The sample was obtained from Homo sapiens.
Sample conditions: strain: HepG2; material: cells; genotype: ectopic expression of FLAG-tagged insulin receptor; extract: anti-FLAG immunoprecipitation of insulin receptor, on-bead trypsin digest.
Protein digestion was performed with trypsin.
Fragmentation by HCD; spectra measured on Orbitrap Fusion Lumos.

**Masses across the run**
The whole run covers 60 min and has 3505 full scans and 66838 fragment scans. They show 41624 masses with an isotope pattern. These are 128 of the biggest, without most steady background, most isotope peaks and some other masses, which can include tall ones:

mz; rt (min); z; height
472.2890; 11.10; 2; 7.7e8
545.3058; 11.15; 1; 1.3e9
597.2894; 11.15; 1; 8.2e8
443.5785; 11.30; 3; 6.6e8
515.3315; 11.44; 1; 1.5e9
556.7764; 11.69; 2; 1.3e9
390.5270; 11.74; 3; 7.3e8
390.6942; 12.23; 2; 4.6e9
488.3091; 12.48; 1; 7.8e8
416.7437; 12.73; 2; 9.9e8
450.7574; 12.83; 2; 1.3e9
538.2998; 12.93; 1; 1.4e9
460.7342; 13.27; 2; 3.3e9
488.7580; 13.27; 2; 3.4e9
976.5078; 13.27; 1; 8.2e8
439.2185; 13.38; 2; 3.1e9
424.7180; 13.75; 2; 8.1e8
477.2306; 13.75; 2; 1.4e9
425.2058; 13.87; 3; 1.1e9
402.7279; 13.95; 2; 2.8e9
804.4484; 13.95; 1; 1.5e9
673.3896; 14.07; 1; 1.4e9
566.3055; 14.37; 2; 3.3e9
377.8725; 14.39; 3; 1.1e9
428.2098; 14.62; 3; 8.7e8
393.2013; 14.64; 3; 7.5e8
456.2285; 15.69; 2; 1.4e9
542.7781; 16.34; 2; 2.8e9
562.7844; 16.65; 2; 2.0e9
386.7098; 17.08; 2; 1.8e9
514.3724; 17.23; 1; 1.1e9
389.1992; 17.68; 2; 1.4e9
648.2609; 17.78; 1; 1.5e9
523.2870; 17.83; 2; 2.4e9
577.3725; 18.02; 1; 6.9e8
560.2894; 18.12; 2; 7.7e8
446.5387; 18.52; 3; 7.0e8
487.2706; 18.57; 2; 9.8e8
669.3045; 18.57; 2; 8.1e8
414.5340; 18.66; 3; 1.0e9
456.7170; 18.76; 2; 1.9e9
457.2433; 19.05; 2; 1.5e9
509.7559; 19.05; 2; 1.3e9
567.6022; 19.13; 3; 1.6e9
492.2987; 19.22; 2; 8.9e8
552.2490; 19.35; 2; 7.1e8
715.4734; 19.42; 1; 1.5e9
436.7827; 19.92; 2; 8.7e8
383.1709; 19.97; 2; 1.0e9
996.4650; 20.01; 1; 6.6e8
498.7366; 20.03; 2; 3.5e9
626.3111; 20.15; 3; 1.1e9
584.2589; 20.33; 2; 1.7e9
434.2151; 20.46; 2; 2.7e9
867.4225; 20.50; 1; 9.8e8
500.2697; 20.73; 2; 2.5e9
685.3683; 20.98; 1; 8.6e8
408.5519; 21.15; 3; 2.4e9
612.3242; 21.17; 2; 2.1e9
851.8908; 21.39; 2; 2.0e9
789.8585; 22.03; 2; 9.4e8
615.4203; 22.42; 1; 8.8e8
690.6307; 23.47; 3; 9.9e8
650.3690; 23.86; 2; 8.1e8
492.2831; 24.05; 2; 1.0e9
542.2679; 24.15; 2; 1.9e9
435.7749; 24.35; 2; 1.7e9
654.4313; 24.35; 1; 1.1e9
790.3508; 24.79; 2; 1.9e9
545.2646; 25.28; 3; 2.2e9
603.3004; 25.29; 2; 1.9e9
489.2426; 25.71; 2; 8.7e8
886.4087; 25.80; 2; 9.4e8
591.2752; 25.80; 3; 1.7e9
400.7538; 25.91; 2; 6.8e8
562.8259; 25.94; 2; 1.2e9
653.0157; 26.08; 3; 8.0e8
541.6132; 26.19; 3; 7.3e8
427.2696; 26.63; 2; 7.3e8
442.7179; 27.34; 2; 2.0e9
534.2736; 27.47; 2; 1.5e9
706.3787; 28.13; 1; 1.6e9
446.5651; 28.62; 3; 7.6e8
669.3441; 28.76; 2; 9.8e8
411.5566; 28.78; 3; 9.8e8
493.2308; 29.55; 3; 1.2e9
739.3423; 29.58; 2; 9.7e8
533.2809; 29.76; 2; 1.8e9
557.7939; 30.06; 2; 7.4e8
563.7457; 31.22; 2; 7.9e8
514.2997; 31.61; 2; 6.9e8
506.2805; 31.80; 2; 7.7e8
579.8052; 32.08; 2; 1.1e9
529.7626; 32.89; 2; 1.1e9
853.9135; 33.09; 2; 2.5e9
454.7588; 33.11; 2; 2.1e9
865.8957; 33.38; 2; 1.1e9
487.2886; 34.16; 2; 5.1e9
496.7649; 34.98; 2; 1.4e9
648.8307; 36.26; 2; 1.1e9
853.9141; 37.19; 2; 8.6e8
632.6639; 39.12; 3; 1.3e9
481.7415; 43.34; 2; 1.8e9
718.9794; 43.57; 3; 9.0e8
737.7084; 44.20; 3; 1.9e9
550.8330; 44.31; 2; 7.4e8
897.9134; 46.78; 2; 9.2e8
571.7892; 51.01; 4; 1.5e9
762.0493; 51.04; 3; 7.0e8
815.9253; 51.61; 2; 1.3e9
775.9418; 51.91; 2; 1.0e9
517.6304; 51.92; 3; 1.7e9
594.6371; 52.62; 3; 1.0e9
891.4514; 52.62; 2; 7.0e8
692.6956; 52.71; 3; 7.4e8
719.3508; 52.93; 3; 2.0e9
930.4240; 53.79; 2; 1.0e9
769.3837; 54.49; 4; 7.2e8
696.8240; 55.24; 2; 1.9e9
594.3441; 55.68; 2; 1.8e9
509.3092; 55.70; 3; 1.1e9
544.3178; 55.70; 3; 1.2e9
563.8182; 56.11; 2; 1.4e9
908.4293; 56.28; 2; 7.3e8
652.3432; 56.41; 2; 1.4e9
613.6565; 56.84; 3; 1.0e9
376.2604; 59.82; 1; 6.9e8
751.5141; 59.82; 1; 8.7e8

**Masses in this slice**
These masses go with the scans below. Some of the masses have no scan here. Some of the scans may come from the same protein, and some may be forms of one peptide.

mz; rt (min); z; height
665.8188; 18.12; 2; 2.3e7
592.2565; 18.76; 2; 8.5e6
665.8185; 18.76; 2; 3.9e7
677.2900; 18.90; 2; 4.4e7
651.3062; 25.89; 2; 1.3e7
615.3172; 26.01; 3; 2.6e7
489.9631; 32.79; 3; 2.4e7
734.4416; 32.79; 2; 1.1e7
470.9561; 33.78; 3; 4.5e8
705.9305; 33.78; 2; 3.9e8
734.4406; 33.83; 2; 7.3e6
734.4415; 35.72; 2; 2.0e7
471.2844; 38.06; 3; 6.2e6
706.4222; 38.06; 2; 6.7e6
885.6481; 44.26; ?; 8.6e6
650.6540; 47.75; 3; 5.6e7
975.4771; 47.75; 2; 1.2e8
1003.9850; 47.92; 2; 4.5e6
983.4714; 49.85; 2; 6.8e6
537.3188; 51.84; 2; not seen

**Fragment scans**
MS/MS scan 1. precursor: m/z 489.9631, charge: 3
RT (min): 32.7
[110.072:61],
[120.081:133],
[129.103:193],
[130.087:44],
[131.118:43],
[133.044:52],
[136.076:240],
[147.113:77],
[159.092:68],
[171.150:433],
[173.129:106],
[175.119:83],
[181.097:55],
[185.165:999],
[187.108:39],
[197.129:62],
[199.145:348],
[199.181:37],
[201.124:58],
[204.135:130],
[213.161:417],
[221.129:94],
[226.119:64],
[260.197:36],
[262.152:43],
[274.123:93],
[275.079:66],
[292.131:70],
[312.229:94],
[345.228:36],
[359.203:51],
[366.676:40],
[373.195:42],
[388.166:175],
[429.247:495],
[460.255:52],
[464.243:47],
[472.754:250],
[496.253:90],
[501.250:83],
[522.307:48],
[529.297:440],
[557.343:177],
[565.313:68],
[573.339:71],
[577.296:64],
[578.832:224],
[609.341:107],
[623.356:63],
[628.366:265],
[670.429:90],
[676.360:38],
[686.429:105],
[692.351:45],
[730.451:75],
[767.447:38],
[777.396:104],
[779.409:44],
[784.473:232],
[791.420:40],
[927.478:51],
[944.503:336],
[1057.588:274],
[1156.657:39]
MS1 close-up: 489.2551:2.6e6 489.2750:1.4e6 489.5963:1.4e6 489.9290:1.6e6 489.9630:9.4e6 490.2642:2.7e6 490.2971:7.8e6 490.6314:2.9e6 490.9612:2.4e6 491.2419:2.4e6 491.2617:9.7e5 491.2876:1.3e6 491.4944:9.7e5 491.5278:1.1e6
Interpreted peaks: -
Best match: unknown

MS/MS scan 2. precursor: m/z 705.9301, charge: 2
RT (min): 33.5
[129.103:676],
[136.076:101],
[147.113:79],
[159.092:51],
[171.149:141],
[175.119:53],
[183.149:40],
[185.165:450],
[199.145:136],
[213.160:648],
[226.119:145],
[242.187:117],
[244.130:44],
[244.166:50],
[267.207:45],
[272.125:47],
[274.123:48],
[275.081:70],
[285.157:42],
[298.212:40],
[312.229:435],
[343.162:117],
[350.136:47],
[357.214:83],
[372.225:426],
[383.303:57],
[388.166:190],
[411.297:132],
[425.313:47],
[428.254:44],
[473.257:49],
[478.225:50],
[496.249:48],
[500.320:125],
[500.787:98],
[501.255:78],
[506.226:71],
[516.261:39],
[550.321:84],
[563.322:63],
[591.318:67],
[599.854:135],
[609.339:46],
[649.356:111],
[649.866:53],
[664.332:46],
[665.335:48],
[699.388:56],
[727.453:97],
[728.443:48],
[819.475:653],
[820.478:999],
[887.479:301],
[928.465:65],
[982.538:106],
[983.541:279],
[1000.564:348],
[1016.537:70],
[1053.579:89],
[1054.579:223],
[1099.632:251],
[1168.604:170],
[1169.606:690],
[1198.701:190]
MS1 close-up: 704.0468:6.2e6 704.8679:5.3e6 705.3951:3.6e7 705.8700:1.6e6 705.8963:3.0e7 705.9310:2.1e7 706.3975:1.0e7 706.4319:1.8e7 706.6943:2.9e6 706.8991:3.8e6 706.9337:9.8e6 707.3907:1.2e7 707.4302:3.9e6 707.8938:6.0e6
Interpreted peaks:
- y1, 147.113
- y3, 372.225
- y4, 500.320
- y6, 727.453
- y7, 887.479
- y8, 1000.564
- y8²⁺, 500.787
- y9, 1099.632
- y9²⁺, 550.321
- y10, 1198.701
- y10²⁺, 599.854
- b2, 213.160
- b3, 312.229
- b4, 411.297
- y1-H2O, 129.103
- y8-NH3, 983.541
- a2, 185.165
- a4, 383.303
- internal-VVV, 298.212
- internal-LC(cam)N, 388.166
- internal-C(cam)NLK, 516.261
Best match: LVVVLC(cam)NLKPQK (99%)
From: Tyrosine--tRNA ligase, cytoplasmic (YARS1, P54577)

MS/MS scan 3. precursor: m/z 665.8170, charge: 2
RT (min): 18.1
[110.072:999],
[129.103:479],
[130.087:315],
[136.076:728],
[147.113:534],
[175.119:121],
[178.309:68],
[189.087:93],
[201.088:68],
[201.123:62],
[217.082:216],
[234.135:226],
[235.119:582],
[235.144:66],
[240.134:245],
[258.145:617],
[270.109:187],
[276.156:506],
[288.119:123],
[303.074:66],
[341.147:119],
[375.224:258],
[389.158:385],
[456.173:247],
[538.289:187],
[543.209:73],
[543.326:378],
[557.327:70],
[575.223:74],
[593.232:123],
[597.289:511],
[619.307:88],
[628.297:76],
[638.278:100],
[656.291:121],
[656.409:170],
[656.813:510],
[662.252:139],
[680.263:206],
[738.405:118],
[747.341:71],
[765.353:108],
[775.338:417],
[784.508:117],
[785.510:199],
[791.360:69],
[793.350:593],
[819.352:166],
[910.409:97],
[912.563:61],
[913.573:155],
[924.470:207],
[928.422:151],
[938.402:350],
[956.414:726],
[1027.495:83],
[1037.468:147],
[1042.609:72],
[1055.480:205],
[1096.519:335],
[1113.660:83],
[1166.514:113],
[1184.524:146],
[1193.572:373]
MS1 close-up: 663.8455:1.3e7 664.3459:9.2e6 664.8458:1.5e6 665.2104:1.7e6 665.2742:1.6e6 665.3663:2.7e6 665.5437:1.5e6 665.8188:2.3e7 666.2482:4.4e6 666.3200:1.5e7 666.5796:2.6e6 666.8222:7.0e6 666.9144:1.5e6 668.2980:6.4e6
Interpreted peaks:
- y1, 147.113
- y2, 276.156
- y3, 375.224
- y4, 538.289
- y6, 738.405
- y8, 924.470
- y9, 1096.519
- y10, 1193.572
- y10²⁺, 597.289
- b2, 235.119
- b5, 593.232
- b6, 680.263
- b7, 793.350
- b8, 956.414
- b9, 1055.480
- b10, 1184.524
- y1-H2O, 129.103
- y1-NH3, 130.087
- y2-H2O, 258.145
- b3-H2O, 389.158
- b5-H2O, 575.223
- b6-H2O, 662.252
- b7-H2O, 775.338
- b8-H2O, 938.402
- b9-H2O, 1037.468
- b10-H2O, 1166.514
- a7, 765.353
- a8, 928.422
- precursor-H2O²⁺, 656.813
- internal-SL, 201.123
- internal-PD(cam), 270.109
- internal-PD(cam)A, 341.147
- internal-PD(cam)AD, 456.173
- internal-PD(cam)ADS, 543.209
- internal-PD(cam)ADSL, 656.291
- imm. H, 110.072
- imm. Y, 136.076
Best match: HPD(cam)ADSLYVEK (90%)
From: Tyrosine--tRNA ligase, cytoplasmic (YARS1, P54577)

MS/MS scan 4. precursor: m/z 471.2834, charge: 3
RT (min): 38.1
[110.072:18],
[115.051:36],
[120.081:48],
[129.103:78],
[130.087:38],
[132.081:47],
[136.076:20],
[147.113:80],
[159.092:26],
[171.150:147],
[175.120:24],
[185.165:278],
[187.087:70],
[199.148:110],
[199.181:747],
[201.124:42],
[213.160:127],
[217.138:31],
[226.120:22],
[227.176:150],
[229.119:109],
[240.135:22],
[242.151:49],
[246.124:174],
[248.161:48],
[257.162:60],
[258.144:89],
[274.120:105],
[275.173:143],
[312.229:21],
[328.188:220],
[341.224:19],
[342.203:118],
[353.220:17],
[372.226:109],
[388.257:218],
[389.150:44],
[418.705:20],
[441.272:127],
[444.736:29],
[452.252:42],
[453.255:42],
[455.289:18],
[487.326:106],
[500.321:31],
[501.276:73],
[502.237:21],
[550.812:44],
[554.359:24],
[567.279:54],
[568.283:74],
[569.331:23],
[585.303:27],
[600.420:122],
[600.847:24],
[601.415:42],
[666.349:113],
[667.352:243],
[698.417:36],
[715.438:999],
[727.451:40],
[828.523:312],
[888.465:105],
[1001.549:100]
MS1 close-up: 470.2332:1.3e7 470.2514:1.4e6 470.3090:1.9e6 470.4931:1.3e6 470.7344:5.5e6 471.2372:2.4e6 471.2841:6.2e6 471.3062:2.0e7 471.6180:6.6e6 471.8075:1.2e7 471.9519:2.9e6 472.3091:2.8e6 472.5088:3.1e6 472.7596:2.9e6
Against scan 2, this peptide measures about 0.98 Da heavier. Shared peaks include scan 2's b2, b3, y1, y3 and y4. Moved by the same mass, divided by the ion's charge: that scan's y7 to 888.465, y8 to 1001.549, y8²⁺ to 501.276, y9²⁺ to 550.812.
Interpreted peaks:
- y1, 147.113
- y2, 275.173
- y3, 372.226
- y4, 500.321
- y7, 888.465
- y7²⁺, 444.736
- y8, 1001.549
- y8²⁺, 501.276
- y9²⁺, 550.812
- b2, 213.160
- b3, 312.229
- y1-H2O, 129.103
- y1-NH3, 130.087
- y2-H2O, 257.162
- y2-NH3, 258.144
- y4-NH3²⁺, 242.151
- a2, 185.165
- internal-LC(cam)N(deam), 389.150
- internal-LC(cam)N(deam)L, 502.237
Best match: LVVVLC(cam)N(deam)LKPQK (95%)
From: Tyrosine--tRNA ligase, cytoplasmic (YARS1, P54577)

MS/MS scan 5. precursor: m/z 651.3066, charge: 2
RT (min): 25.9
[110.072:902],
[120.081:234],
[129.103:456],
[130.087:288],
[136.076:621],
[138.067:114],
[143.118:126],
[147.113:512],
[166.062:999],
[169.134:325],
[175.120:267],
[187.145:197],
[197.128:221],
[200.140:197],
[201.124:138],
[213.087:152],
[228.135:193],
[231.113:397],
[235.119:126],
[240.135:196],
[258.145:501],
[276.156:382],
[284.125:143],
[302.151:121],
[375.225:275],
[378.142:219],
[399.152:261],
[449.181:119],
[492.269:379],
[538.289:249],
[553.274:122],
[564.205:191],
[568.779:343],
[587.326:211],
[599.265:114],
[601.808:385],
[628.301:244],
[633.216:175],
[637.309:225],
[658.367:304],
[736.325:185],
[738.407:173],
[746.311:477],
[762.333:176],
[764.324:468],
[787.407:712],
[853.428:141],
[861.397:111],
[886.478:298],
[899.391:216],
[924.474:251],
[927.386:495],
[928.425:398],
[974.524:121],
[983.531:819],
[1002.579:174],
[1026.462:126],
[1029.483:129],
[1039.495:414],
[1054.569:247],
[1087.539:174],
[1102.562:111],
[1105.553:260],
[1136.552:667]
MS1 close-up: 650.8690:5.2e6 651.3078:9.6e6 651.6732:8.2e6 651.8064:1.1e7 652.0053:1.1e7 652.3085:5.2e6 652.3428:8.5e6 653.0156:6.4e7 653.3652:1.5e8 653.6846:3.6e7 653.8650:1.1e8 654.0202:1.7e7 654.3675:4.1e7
Relative to scan 3, this peptide measures about 29.02 Da lighter. Shared peaks include that scan's y1, y2, y3, y4, y6 and y8. Shifted by that mass: that scan's b5 to 564.205, b7 to 764.324, b8 to 927.386, b9 to 1026.462.
Interpreted peaks:
- y1, 147.113
- y2, 276.156
- y3, 375.225
- y4, 538.289
- y6, 738.407
- y7, 853.428
- y8, 924.474
- y9, 1039.495
- y10, 1136.552
- y10²⁺, 568.779
- b1, 166.062
- b3, 378.142
- b4, 449.181
- b5, 564.205
- b7, 764.324
- b8, 927.386
- b9, 1026.462
- y1-H2O, 129.103
- y1-NH3, 130.087
- y2-H2O, 258.145
- b7-H2O, 746.311
- a1, 138.067
- a2, 235.119
- a7, 736.325
- a8, 899.391
- internal-SL, 201.124
- internal-PD, 213.087
- internal-PDA, 284.125
- internal-PDAD, 399.152
- internal-PDADSL, 599.265
- imm. H, 110.072
- imm. Y, 136.076
Best match: (fo)-HPDADSLYVEK (90%)
From: Tyrosine--tRNA ligase, cytoplasmic (YARS1, P54577)

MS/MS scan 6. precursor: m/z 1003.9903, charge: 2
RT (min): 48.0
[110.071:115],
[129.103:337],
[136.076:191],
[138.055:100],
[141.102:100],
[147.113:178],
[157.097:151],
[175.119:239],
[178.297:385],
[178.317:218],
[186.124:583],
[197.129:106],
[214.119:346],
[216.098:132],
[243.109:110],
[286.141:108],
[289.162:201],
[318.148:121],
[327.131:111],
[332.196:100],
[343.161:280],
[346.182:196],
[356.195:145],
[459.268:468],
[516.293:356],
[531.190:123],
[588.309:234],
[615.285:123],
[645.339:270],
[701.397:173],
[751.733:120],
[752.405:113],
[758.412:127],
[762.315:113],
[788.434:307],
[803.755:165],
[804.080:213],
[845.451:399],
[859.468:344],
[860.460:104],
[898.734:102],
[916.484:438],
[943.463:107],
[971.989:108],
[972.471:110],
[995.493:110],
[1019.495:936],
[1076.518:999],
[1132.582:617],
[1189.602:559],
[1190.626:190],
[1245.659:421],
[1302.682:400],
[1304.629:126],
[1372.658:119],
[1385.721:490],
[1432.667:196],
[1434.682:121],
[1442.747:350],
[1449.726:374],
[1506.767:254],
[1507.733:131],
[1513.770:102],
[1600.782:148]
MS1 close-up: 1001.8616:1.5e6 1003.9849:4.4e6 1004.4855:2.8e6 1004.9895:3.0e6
Interpreted peaks:
- y1, 175.119
- y2, 289.162
- y4, 459.268
- y5, 588.309
- y6, 701.397
- y7, 788.434
- y8, 859.468
- y9, 1019.495
- y10, 1132.582
- y11, 1245.659
- y13, 1449.726
- b2, 157.097
- b3, 343.161
- b6, 615.285
- b7, 762.315
- y13-CH4SO, 1385.721
- a2, 129.103
- precursor-CH4SO²⁺, 971.989
- internal-GM(ox)L, 318.148
Best match: GVE(cam)SQGM(ox)LLC(cam)ASIEGINR (35%); (cam)-GVESQGM(ox)LLC(cam)ASIEGINR (30%)
Too few site-determining ions to place the modification firmly.
From: Tyrosine--tRNA ligase, cytoplasmic (YARS1, P54577), if the peptide is right

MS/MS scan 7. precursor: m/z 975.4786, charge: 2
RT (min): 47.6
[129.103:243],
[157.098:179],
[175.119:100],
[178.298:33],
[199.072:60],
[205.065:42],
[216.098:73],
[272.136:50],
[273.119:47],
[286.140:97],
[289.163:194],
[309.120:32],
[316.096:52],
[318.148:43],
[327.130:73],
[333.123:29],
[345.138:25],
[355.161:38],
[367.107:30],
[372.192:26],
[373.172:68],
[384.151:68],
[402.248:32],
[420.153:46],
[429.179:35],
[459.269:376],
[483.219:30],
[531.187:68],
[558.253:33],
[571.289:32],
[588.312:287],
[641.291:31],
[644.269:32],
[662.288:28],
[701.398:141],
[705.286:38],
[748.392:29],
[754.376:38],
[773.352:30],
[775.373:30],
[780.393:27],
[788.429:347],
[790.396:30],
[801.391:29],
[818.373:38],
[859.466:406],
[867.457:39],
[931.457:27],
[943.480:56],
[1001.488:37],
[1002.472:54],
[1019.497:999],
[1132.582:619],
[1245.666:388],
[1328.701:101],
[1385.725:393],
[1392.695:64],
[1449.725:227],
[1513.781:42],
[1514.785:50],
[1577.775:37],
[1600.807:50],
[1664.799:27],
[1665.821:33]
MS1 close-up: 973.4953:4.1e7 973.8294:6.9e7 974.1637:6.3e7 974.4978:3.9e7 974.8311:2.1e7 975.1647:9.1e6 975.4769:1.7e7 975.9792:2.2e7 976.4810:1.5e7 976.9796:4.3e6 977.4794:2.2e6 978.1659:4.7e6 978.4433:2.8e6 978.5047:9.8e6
Interpreted peaks:
- y1, 175.119
- y2, 289.163
- y3, 402.248
- y4, 459.269
- y5, 588.312
- y6, 701.398
- y7, 788.429
- y8, 859.466
- y9, 1019.497
- y10, 1132.582
- y11, 1245.666
- y12, 1392.695
- y13, 1449.725
- y14, 1577.775
- b2, 157.098
- b3, 286.140
- b4, 373.172
- b6, 558.253
- b7, 705.286
- b8, 818.373
- b9, 931.457
- y2-NH3, 272.136
- y5-NH3, 571.289
- y9-H2O, 1001.488
- y9-NH3, 1002.472
- y12-CH4SO, 1328.701
- y13-CH4SO, 1385.725
- y14-CH4SO, 1513.781
- y14-H2O²⁺, 780.393
- y15-CH4SO, 1600.807
- b4-H2O, 355.161
- b5-H2O, 483.219
- b7-CH4SO, 641.291
- b8-CH4SO, 754.376
- b9-CH4SO, 867.457
- a2, 129.103
- precursor-CH4SO²⁺, 943.480
- internal-GM(ox), 205.065
- internal-SQ, 216.098
- internal-SQG, 273.119
- internal-GM(ox)L, 318.148
- internal-QGM(ox), 333.123
- internal-SQGM(ox), 420.153
- y14-CH4SO isotope, 1514.785
Best match: GVESQGM(ox)LLC(cam)ASIEGINR (99%)
From: Tyrosine--tRNA ligase, cytoplasmic (YARS1, P54577)

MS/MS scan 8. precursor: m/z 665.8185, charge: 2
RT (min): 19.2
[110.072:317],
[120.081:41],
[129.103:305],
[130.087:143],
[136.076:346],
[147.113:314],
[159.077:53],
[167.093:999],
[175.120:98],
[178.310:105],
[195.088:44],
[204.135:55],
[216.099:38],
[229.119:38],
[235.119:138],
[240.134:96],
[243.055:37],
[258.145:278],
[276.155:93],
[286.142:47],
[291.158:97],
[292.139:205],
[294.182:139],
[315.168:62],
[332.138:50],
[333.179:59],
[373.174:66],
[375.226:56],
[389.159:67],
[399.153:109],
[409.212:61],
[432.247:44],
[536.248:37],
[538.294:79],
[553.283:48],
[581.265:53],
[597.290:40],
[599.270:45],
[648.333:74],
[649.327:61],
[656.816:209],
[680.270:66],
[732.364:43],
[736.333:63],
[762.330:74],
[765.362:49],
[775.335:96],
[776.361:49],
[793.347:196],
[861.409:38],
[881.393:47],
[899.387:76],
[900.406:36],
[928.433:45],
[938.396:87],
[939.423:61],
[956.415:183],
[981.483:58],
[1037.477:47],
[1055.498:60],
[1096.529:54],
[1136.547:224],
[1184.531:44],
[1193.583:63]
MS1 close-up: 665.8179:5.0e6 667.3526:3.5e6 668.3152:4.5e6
Interpreted peaks: -
Best match: unassigned

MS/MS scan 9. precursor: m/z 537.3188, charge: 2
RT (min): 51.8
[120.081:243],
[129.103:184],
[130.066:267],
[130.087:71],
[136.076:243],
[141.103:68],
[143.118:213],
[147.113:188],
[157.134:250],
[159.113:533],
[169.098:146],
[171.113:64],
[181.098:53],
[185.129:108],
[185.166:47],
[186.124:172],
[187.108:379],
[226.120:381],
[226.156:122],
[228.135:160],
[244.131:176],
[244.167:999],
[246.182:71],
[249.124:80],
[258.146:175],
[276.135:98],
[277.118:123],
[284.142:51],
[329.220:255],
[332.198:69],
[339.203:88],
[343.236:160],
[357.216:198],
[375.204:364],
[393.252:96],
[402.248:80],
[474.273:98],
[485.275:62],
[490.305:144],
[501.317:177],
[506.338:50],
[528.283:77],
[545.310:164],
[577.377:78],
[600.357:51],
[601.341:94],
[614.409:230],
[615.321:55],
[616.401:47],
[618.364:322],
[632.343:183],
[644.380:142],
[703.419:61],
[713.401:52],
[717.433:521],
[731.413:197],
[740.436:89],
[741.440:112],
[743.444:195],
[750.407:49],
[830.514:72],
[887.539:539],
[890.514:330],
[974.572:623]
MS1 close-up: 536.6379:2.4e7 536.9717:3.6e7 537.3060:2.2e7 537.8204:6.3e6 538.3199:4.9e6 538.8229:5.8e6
Interpreted peaks:
- y1, 147.113
- y2, 244.167
- y3, 343.236
- y4, 490.305
- y5, 618.364
- y6, 717.433
- y7, 830.514
- y8, 887.539
- y9, 974.572
- b2, 187.108
- b3, 244.131
- b4, 357.216
- b7, 731.413
- y1-H2O, 129.103
- y1-NH3, 130.087
- y2-H2O, 226.156
- y5-NH3, 601.341
- b2-H2O, 169.098
- b3-H2O, 226.120
- b4-H2O, 339.203
- b7-H2O, 713.401
- a2, 159.113
- a4, 329.220
- a7, 703.419
- internal-GL-CO, 143.118
- internal-GL, 171.113
- internal-VQ, 228.135
- internal-SGL, 258.146
- internal-QF, 276.135
- internal-VQF, 375.204
- internal-VQFV, 474.273
- imm. F, 120.081
Best match: VSGLVQFVPK (90%)
From: Tyrosine--tRNA ligase, cytoplasmic (YARS1, P54577)

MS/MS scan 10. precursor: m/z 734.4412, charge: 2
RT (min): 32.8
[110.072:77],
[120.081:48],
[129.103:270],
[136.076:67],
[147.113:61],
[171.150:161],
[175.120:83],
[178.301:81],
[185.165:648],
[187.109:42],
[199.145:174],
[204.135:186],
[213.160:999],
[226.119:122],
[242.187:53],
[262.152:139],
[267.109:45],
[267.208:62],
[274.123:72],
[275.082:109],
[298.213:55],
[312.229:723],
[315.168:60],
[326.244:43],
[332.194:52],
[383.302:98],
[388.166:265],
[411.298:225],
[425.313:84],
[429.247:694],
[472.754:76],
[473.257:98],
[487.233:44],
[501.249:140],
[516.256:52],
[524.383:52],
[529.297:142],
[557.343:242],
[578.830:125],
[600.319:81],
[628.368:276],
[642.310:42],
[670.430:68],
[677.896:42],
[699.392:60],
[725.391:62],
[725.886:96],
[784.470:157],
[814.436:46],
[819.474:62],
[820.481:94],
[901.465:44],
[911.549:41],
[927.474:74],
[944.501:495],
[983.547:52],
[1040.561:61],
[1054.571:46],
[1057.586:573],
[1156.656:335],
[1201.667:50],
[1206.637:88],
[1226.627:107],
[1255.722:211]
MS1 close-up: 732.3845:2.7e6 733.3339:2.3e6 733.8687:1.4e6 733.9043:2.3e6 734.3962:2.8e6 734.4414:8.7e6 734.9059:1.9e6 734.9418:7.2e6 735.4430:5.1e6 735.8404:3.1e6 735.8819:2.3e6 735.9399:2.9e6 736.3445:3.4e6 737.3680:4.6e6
Interpreted peaks: -
Best match: none found

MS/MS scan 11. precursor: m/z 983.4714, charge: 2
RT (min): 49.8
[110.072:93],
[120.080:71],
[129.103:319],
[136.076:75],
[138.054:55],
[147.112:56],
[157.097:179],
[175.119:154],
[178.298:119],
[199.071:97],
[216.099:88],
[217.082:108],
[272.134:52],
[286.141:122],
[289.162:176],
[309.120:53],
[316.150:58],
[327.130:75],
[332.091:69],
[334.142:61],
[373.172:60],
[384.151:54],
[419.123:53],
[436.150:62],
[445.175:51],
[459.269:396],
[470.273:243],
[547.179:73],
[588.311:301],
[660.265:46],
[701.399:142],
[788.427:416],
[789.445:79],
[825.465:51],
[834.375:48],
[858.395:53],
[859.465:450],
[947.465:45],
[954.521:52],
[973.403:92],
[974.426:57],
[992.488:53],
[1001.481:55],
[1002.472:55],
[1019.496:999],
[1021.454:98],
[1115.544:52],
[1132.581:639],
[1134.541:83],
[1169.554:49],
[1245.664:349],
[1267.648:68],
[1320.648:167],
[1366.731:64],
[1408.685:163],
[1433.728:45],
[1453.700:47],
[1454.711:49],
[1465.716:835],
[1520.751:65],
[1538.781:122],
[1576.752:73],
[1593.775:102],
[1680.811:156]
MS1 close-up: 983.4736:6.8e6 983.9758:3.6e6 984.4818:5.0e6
Against scan 7, this peptide measures about 15.99 Da heavier. Recurring here: scan 7's y4, y5, y6, y7, y8, y9, y10 and y11. Moved by the same mass: that scan's b8 to 834.375, y12 to 1408.685, y13 to 1465.716, y14 to 1593.775.
Interpreted peaks:
- y1, 175.119
- y2, 289.162
- y4, 459.269
- y5, 588.311
- y6, 701.399
- y7, 788.427
- y8, 859.465
- y9, 1019.496
- y10, 1132.581
- y11, 1245.664
- y12, 1408.685
- y13, 1465.716
- y14, 1593.775
- y15, 1680.811
- b2, 157.097
- b3, 286.141
- b4, 373.172
- b8, 834.375
- y2-NH3, 272.134
- y9-H2O, 1001.481
- y9-NH3, 1002.472
- y10-NH3, 1115.544
- y14-NH3, 1576.752
- a2, 129.103
- internal-ES-H2O, 199.071
- internal-SQ, 216.099
- internal-ES, 217.082
- internal-VES, 316.150
- internal-GM(diox)L, 334.142
- internal-SQGM(diox), 436.150
Best match: GVESQGM(diox)LLC(cam)ASIEGINR (90%)
From: Tyrosine--tRNA ligase, cytoplasmic (YARS1, P54577)

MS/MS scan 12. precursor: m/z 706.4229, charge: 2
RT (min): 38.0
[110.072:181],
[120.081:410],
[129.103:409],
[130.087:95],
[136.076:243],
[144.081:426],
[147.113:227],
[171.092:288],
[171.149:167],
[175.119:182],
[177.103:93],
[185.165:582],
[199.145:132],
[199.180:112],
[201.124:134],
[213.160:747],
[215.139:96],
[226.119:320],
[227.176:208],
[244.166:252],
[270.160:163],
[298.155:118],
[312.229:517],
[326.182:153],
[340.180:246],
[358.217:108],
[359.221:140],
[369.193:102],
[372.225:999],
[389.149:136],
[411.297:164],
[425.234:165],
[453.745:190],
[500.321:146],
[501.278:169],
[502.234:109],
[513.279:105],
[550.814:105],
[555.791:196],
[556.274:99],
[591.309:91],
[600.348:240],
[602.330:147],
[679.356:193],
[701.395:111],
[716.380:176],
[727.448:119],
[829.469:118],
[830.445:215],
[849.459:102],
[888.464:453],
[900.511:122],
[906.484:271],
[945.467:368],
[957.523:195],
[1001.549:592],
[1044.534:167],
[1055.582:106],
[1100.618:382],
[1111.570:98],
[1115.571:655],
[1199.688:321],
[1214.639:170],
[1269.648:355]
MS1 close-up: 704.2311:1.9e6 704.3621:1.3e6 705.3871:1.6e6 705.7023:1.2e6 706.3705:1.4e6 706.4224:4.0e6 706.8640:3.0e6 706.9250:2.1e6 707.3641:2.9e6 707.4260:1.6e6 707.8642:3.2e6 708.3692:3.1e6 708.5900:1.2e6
Same neutral mass as scan 4, at another charge and at about the same time. Recurring here: scan 4's b3, y1, y3, y4, y7, y8, y8²⁺ and y9²⁺.
Interpreted peaks:
- y1, 147.113
- y3, 372.225
- y4, 500.321
- y7, 888.464
- y8, 1001.549
- y8²⁺, 501.278
- y9, 1100.618
- y9²⁺, 550.814
- y10, 1199.688
- y10²⁺, 600.348
- b2, 213.160
- b3, 312.229
- b4, 411.297
- y1-H2O, 129.103
- y1-NH3, 130.087
- a2, 185.165
- internal-LC(cam)N(deam), 389.149
- internal-LC(cam)N(deam)L, 502.234
Best match: LVVVLC(cam)N(deam)LKPQK (95%)
From: Tyrosine--tRNA ligase, cytoplasmic (YARS1, P54577)

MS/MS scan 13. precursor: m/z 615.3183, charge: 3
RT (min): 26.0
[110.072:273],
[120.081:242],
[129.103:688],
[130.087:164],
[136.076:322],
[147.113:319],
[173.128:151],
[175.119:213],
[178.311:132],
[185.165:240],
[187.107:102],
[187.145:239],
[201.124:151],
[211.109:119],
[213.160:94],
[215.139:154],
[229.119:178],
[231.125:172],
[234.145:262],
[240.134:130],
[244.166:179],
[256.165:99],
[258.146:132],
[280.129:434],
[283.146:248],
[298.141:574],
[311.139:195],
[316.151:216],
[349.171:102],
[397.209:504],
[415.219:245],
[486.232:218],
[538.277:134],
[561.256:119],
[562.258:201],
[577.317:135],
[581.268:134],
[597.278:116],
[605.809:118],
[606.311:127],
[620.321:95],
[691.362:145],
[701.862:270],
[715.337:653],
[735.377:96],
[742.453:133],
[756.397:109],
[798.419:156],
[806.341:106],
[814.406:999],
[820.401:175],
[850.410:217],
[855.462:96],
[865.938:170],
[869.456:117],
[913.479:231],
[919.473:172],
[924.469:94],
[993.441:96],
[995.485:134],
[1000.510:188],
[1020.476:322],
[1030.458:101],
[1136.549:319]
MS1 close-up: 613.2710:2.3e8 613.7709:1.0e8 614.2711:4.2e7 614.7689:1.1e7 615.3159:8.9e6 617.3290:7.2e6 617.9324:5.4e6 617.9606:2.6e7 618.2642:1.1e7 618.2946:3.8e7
Relative to scan 5, this peptide measures about 542.33 Da heavier. Shared peaks include scan 5's y1, y8 and y10.
Interpreted peaks:
- y1, 147.113
- y8, 924.469
- y10, 1136.549
- y15²⁺, 865.938
- b2, 215.139
- b13²⁺, 735.377
- y1-H2O, 129.103
- y1-NH3, 130.087
- y2-H2O, 258.146
- a2, 187.145
- imm. H, 110.072
- imm. Y, 136.076
Best match: ITVEKHPDADSLYVEK (85%)
From: Tyrosine--tRNA ligase, cytoplasmic (YARS1, P54577)

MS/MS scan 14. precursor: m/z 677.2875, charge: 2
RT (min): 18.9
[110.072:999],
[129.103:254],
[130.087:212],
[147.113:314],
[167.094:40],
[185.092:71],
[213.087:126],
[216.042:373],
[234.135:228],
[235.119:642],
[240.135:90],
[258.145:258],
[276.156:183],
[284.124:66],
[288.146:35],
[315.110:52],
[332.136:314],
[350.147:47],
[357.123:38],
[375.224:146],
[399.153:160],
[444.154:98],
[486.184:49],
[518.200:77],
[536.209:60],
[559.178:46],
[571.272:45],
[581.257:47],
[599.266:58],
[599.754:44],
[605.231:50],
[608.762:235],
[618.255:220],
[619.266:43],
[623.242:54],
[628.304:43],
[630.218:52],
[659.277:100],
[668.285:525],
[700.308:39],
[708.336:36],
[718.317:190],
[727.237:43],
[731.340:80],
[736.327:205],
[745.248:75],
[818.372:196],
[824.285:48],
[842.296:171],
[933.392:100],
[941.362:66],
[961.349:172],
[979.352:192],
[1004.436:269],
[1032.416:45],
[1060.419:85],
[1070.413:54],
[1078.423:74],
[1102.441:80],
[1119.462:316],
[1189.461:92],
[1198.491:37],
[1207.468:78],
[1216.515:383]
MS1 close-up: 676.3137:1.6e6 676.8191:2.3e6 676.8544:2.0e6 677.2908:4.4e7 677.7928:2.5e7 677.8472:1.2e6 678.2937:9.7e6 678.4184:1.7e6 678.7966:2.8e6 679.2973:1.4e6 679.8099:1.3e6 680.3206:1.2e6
Compared with scan 3, the neutral mass is about 22.94 Da heavier. Recurring here: scan 3's b2, y1, y2 and y3. Shifted by that mass: that scan's b8 to 979.352, b9 to 1078.423, b10 to 1207.468, y9 to 1119.462, y10 to 1216.515.
Interpreted peaks:
- y1, 147.113
- y2, 276.156
- y3, 375.224
- y4, 618.255
- y5, 731.340
- y6, 818.372
- y7, 933.392
- y8, 1004.436
- y9, 1119.462
- y10, 1216.515
- y10²⁺, 608.762
- b2, 235.119
- b3, 350.147
- b5, 536.209
- b6, 623.242
- b7, 736.327
- b8, 979.352
- b9, 1078.423
- b10, 1207.468
- y1-H2O, 129.103
- y1-NH3, 130.087
- y2-H2O, 258.145
- y9-NH3, 1102.441
- y10-H2O²⁺, 599.754
- b3-H2O, 332.136
- b5-H2O, 518.200
- b6-H2O, 605.231
- b7-H2O, 718.317
- b8-H2O, 961.349
- b9-H2O, 1060.419
- b10-H2O, 1189.461
- a7, 708.336
- precursor-H3PO4²⁺, 628.304
- precursor-H2O²⁺, 668.285
- internal-PD-CO, 185.092
- internal-PD, 213.087
- internal-PDA, 284.124
- internal-LY(ph), 357.123
- internal-PDAD, 399.153
- internal-SLY(ph), 444.154
- internal-PDADS, 486.184
- internal-DSLY(ph), 559.178
- internal-PDADSL, 599.266
- imm. H, 110.072
- imm. Y(ph), 216.042
Best match: HPDADSLY(ph)VEK (99%)
From: Tyrosine--tRNA ligase, cytoplasmic (YARS1, P54577)

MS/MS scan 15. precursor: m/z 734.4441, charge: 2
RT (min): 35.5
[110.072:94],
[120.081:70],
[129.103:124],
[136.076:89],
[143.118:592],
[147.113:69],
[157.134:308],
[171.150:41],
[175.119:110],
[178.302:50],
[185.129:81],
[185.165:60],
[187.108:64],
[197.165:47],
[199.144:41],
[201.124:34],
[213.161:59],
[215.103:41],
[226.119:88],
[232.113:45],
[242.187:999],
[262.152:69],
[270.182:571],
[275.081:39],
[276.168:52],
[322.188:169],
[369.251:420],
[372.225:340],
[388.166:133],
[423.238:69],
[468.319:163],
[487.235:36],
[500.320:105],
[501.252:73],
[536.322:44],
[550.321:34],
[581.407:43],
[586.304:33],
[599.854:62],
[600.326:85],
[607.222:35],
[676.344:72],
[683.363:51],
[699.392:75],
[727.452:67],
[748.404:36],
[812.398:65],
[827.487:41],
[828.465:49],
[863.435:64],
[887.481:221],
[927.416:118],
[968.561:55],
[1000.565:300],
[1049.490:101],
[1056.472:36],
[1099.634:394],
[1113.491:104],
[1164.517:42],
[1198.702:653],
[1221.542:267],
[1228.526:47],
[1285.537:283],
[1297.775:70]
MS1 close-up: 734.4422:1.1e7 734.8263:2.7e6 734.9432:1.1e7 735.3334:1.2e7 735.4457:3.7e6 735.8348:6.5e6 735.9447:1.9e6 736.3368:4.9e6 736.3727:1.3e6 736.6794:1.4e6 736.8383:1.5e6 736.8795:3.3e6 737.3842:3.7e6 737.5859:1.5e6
Against scan 2, the neutral mass is about 57.03 Da heavier. Recurring here: scan 2's y4, y6, y7, y8, y9, y9²⁺, y10 and y10²⁺. Moved by the same mass: scan 2's b2 to 270.182, b3 to 369.251, b4 to 468.319.
Interpreted peaks:
- y1, 147.113
- y3, 372.225
- y4, 500.320
- y6, 727.452
- y7, 887.481
- y8, 1000.565
- y9, 1099.634
- y9²⁺, 550.321
- y10, 1198.702
- y10²⁺, 599.854
- y11, 1297.775
- b2, 270.182
- b3, 369.251
- b4, 468.319
- b5, 581.407
- b8, 968.561
- y1-H2O, 129.103
- a1, 143.118
- a2, 242.187
- internal-VV-CO, 171.150
- internal-VL-CO, 185.165
- internal-VV, 199.144
- internal-VL, 213.161
- internal-PQ, 226.119
- internal-C(cam)N, 275.081
- internal-LC(cam)N, 388.166
- internal-VLC(cam)N, 487.235
- internal-LC(cam)NL, 501.252
Best match: (cam)-LVVVLC(cam)NLKPQK (80%)
From: Tyrosine--tRNA ligase, cytoplasmic (YARS1, P54577), if the peptide is right

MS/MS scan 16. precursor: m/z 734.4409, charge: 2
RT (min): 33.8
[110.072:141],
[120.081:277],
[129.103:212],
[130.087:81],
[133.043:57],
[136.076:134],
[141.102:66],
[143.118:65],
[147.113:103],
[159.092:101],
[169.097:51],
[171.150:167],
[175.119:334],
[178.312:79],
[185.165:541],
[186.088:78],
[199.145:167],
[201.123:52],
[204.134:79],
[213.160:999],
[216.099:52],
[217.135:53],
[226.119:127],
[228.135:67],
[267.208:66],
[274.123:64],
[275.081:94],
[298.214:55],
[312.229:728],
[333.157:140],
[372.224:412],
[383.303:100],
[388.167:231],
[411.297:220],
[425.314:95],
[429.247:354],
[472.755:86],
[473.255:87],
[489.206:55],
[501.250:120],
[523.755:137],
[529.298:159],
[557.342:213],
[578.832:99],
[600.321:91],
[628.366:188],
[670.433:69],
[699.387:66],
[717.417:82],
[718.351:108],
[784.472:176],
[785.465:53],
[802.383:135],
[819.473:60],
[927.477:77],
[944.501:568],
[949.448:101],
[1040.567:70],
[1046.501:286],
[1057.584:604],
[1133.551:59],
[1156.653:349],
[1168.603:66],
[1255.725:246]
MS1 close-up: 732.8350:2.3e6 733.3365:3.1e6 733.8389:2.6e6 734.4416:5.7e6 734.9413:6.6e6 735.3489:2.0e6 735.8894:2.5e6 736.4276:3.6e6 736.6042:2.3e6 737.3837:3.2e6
Compared with scan 2, the neutral mass is about 57.02 Da heavier. Recurring here: scan 2's b2, b3, b4, y1 and y3. Moved by the same mass, divided by the ion's charge: scan 2's y4 to 557.342, y6 to 784.472, y7 to 944.501, y8 to 1057.584, y8²⁺ to 529.298.
Interpreted peaks:
- y1, 147.113
- y3, 372.224
- y4, 557.342
- y5, 670.433
- y6, 784.472
- y7, 944.501
- y7²⁺, 472.755
- y8, 1057.584
- y8²⁺, 529.298
- y9, 1156.653
- y9²⁺, 578.832
- y10, 1255.725
- y10²⁺, 628.366
- b2, 213.160
- b3, 312.229
- b4, 411.297
- y1-H2O, 129.103
- y1-NH3, 130.087
- y7-NH3, 927.477
- y8-NH3, 1040.567
- a2, 185.165
- a4, 383.303
- internal-VV-CO, 171.150
- internal-VV, 199.145
- internal-PQ, 226.119
- internal-NL, 228.135
- internal-LC(cam), 274.123
- internal-C(cam)N, 275.081
- internal-VVV, 298.214
- internal-LC(cam)N, 388.167
- internal-LC(cam)NL, 501.250
- imm. C(cam), 133.043
- y7²⁺ isotope, 473.255
Best match: LVVVLC(cam)NLK(cam)PQK (70%)
From: Tyrosine--tRNA ligase, cytoplasmic (YARS1, P54577), if the peptide is right

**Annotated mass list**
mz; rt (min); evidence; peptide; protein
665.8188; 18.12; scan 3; HPD(cam)ADSLYVEK; YARS1
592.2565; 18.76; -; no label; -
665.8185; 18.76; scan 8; no label; -
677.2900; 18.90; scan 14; HPDADSLY(ph)VEK; YARS1
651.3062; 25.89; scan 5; (fo)-HPDADSLYVEK; YARS1
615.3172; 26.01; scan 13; ITVEKHPDADSLYVEK; YARS1
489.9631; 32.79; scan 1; no label; -
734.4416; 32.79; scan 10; no label; -
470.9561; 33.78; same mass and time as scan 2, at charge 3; LVVVLC(cam)NLKPQK; YARS1
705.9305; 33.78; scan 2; LVVVLC(cam)NLKPQK; YARS1
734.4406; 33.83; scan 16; LVVVLC(cam)NLK(cam)PQK (uncertain); YARS1, if the peptide is right
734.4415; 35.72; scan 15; (cam)-LVVVLC(cam)NLKPQK (uncertain); YARS1, if the peptide is right
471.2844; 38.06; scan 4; LVVVLC(cam)N(deam)LKPQK; YARS1
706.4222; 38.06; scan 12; LVVVLC(cam)N(deam)LKPQK; YARS1
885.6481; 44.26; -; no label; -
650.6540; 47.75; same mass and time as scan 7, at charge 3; GVESQGM(ox)LLC(cam)ASIEGINR; YARS1
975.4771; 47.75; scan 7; GVESQGM(ox)LLC(cam)ASIEGINR; YARS1
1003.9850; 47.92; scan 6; GVE(cam)SQGM(ox)LLC(cam)ASIEGINR (only a guess); YARS1, if the peptide is right
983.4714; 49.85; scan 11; GVESQGM(diox)LLC(cam)ASIEGINR; YARS1
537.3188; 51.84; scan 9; VSGLVQFVPK; YARS1

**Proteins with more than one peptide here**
- Scans 2, 3, 4, 5, 7, 9, 11, 12, 13 and 14: 5 peptides of Tyrosine--tRNA ligase, cytoplasmic (YARS1, P54577). These scans cover residues 376-391, 403-412, 419-430 and 433-450 of its 528 residues. Scans 6, 15 and 16 may belong here too.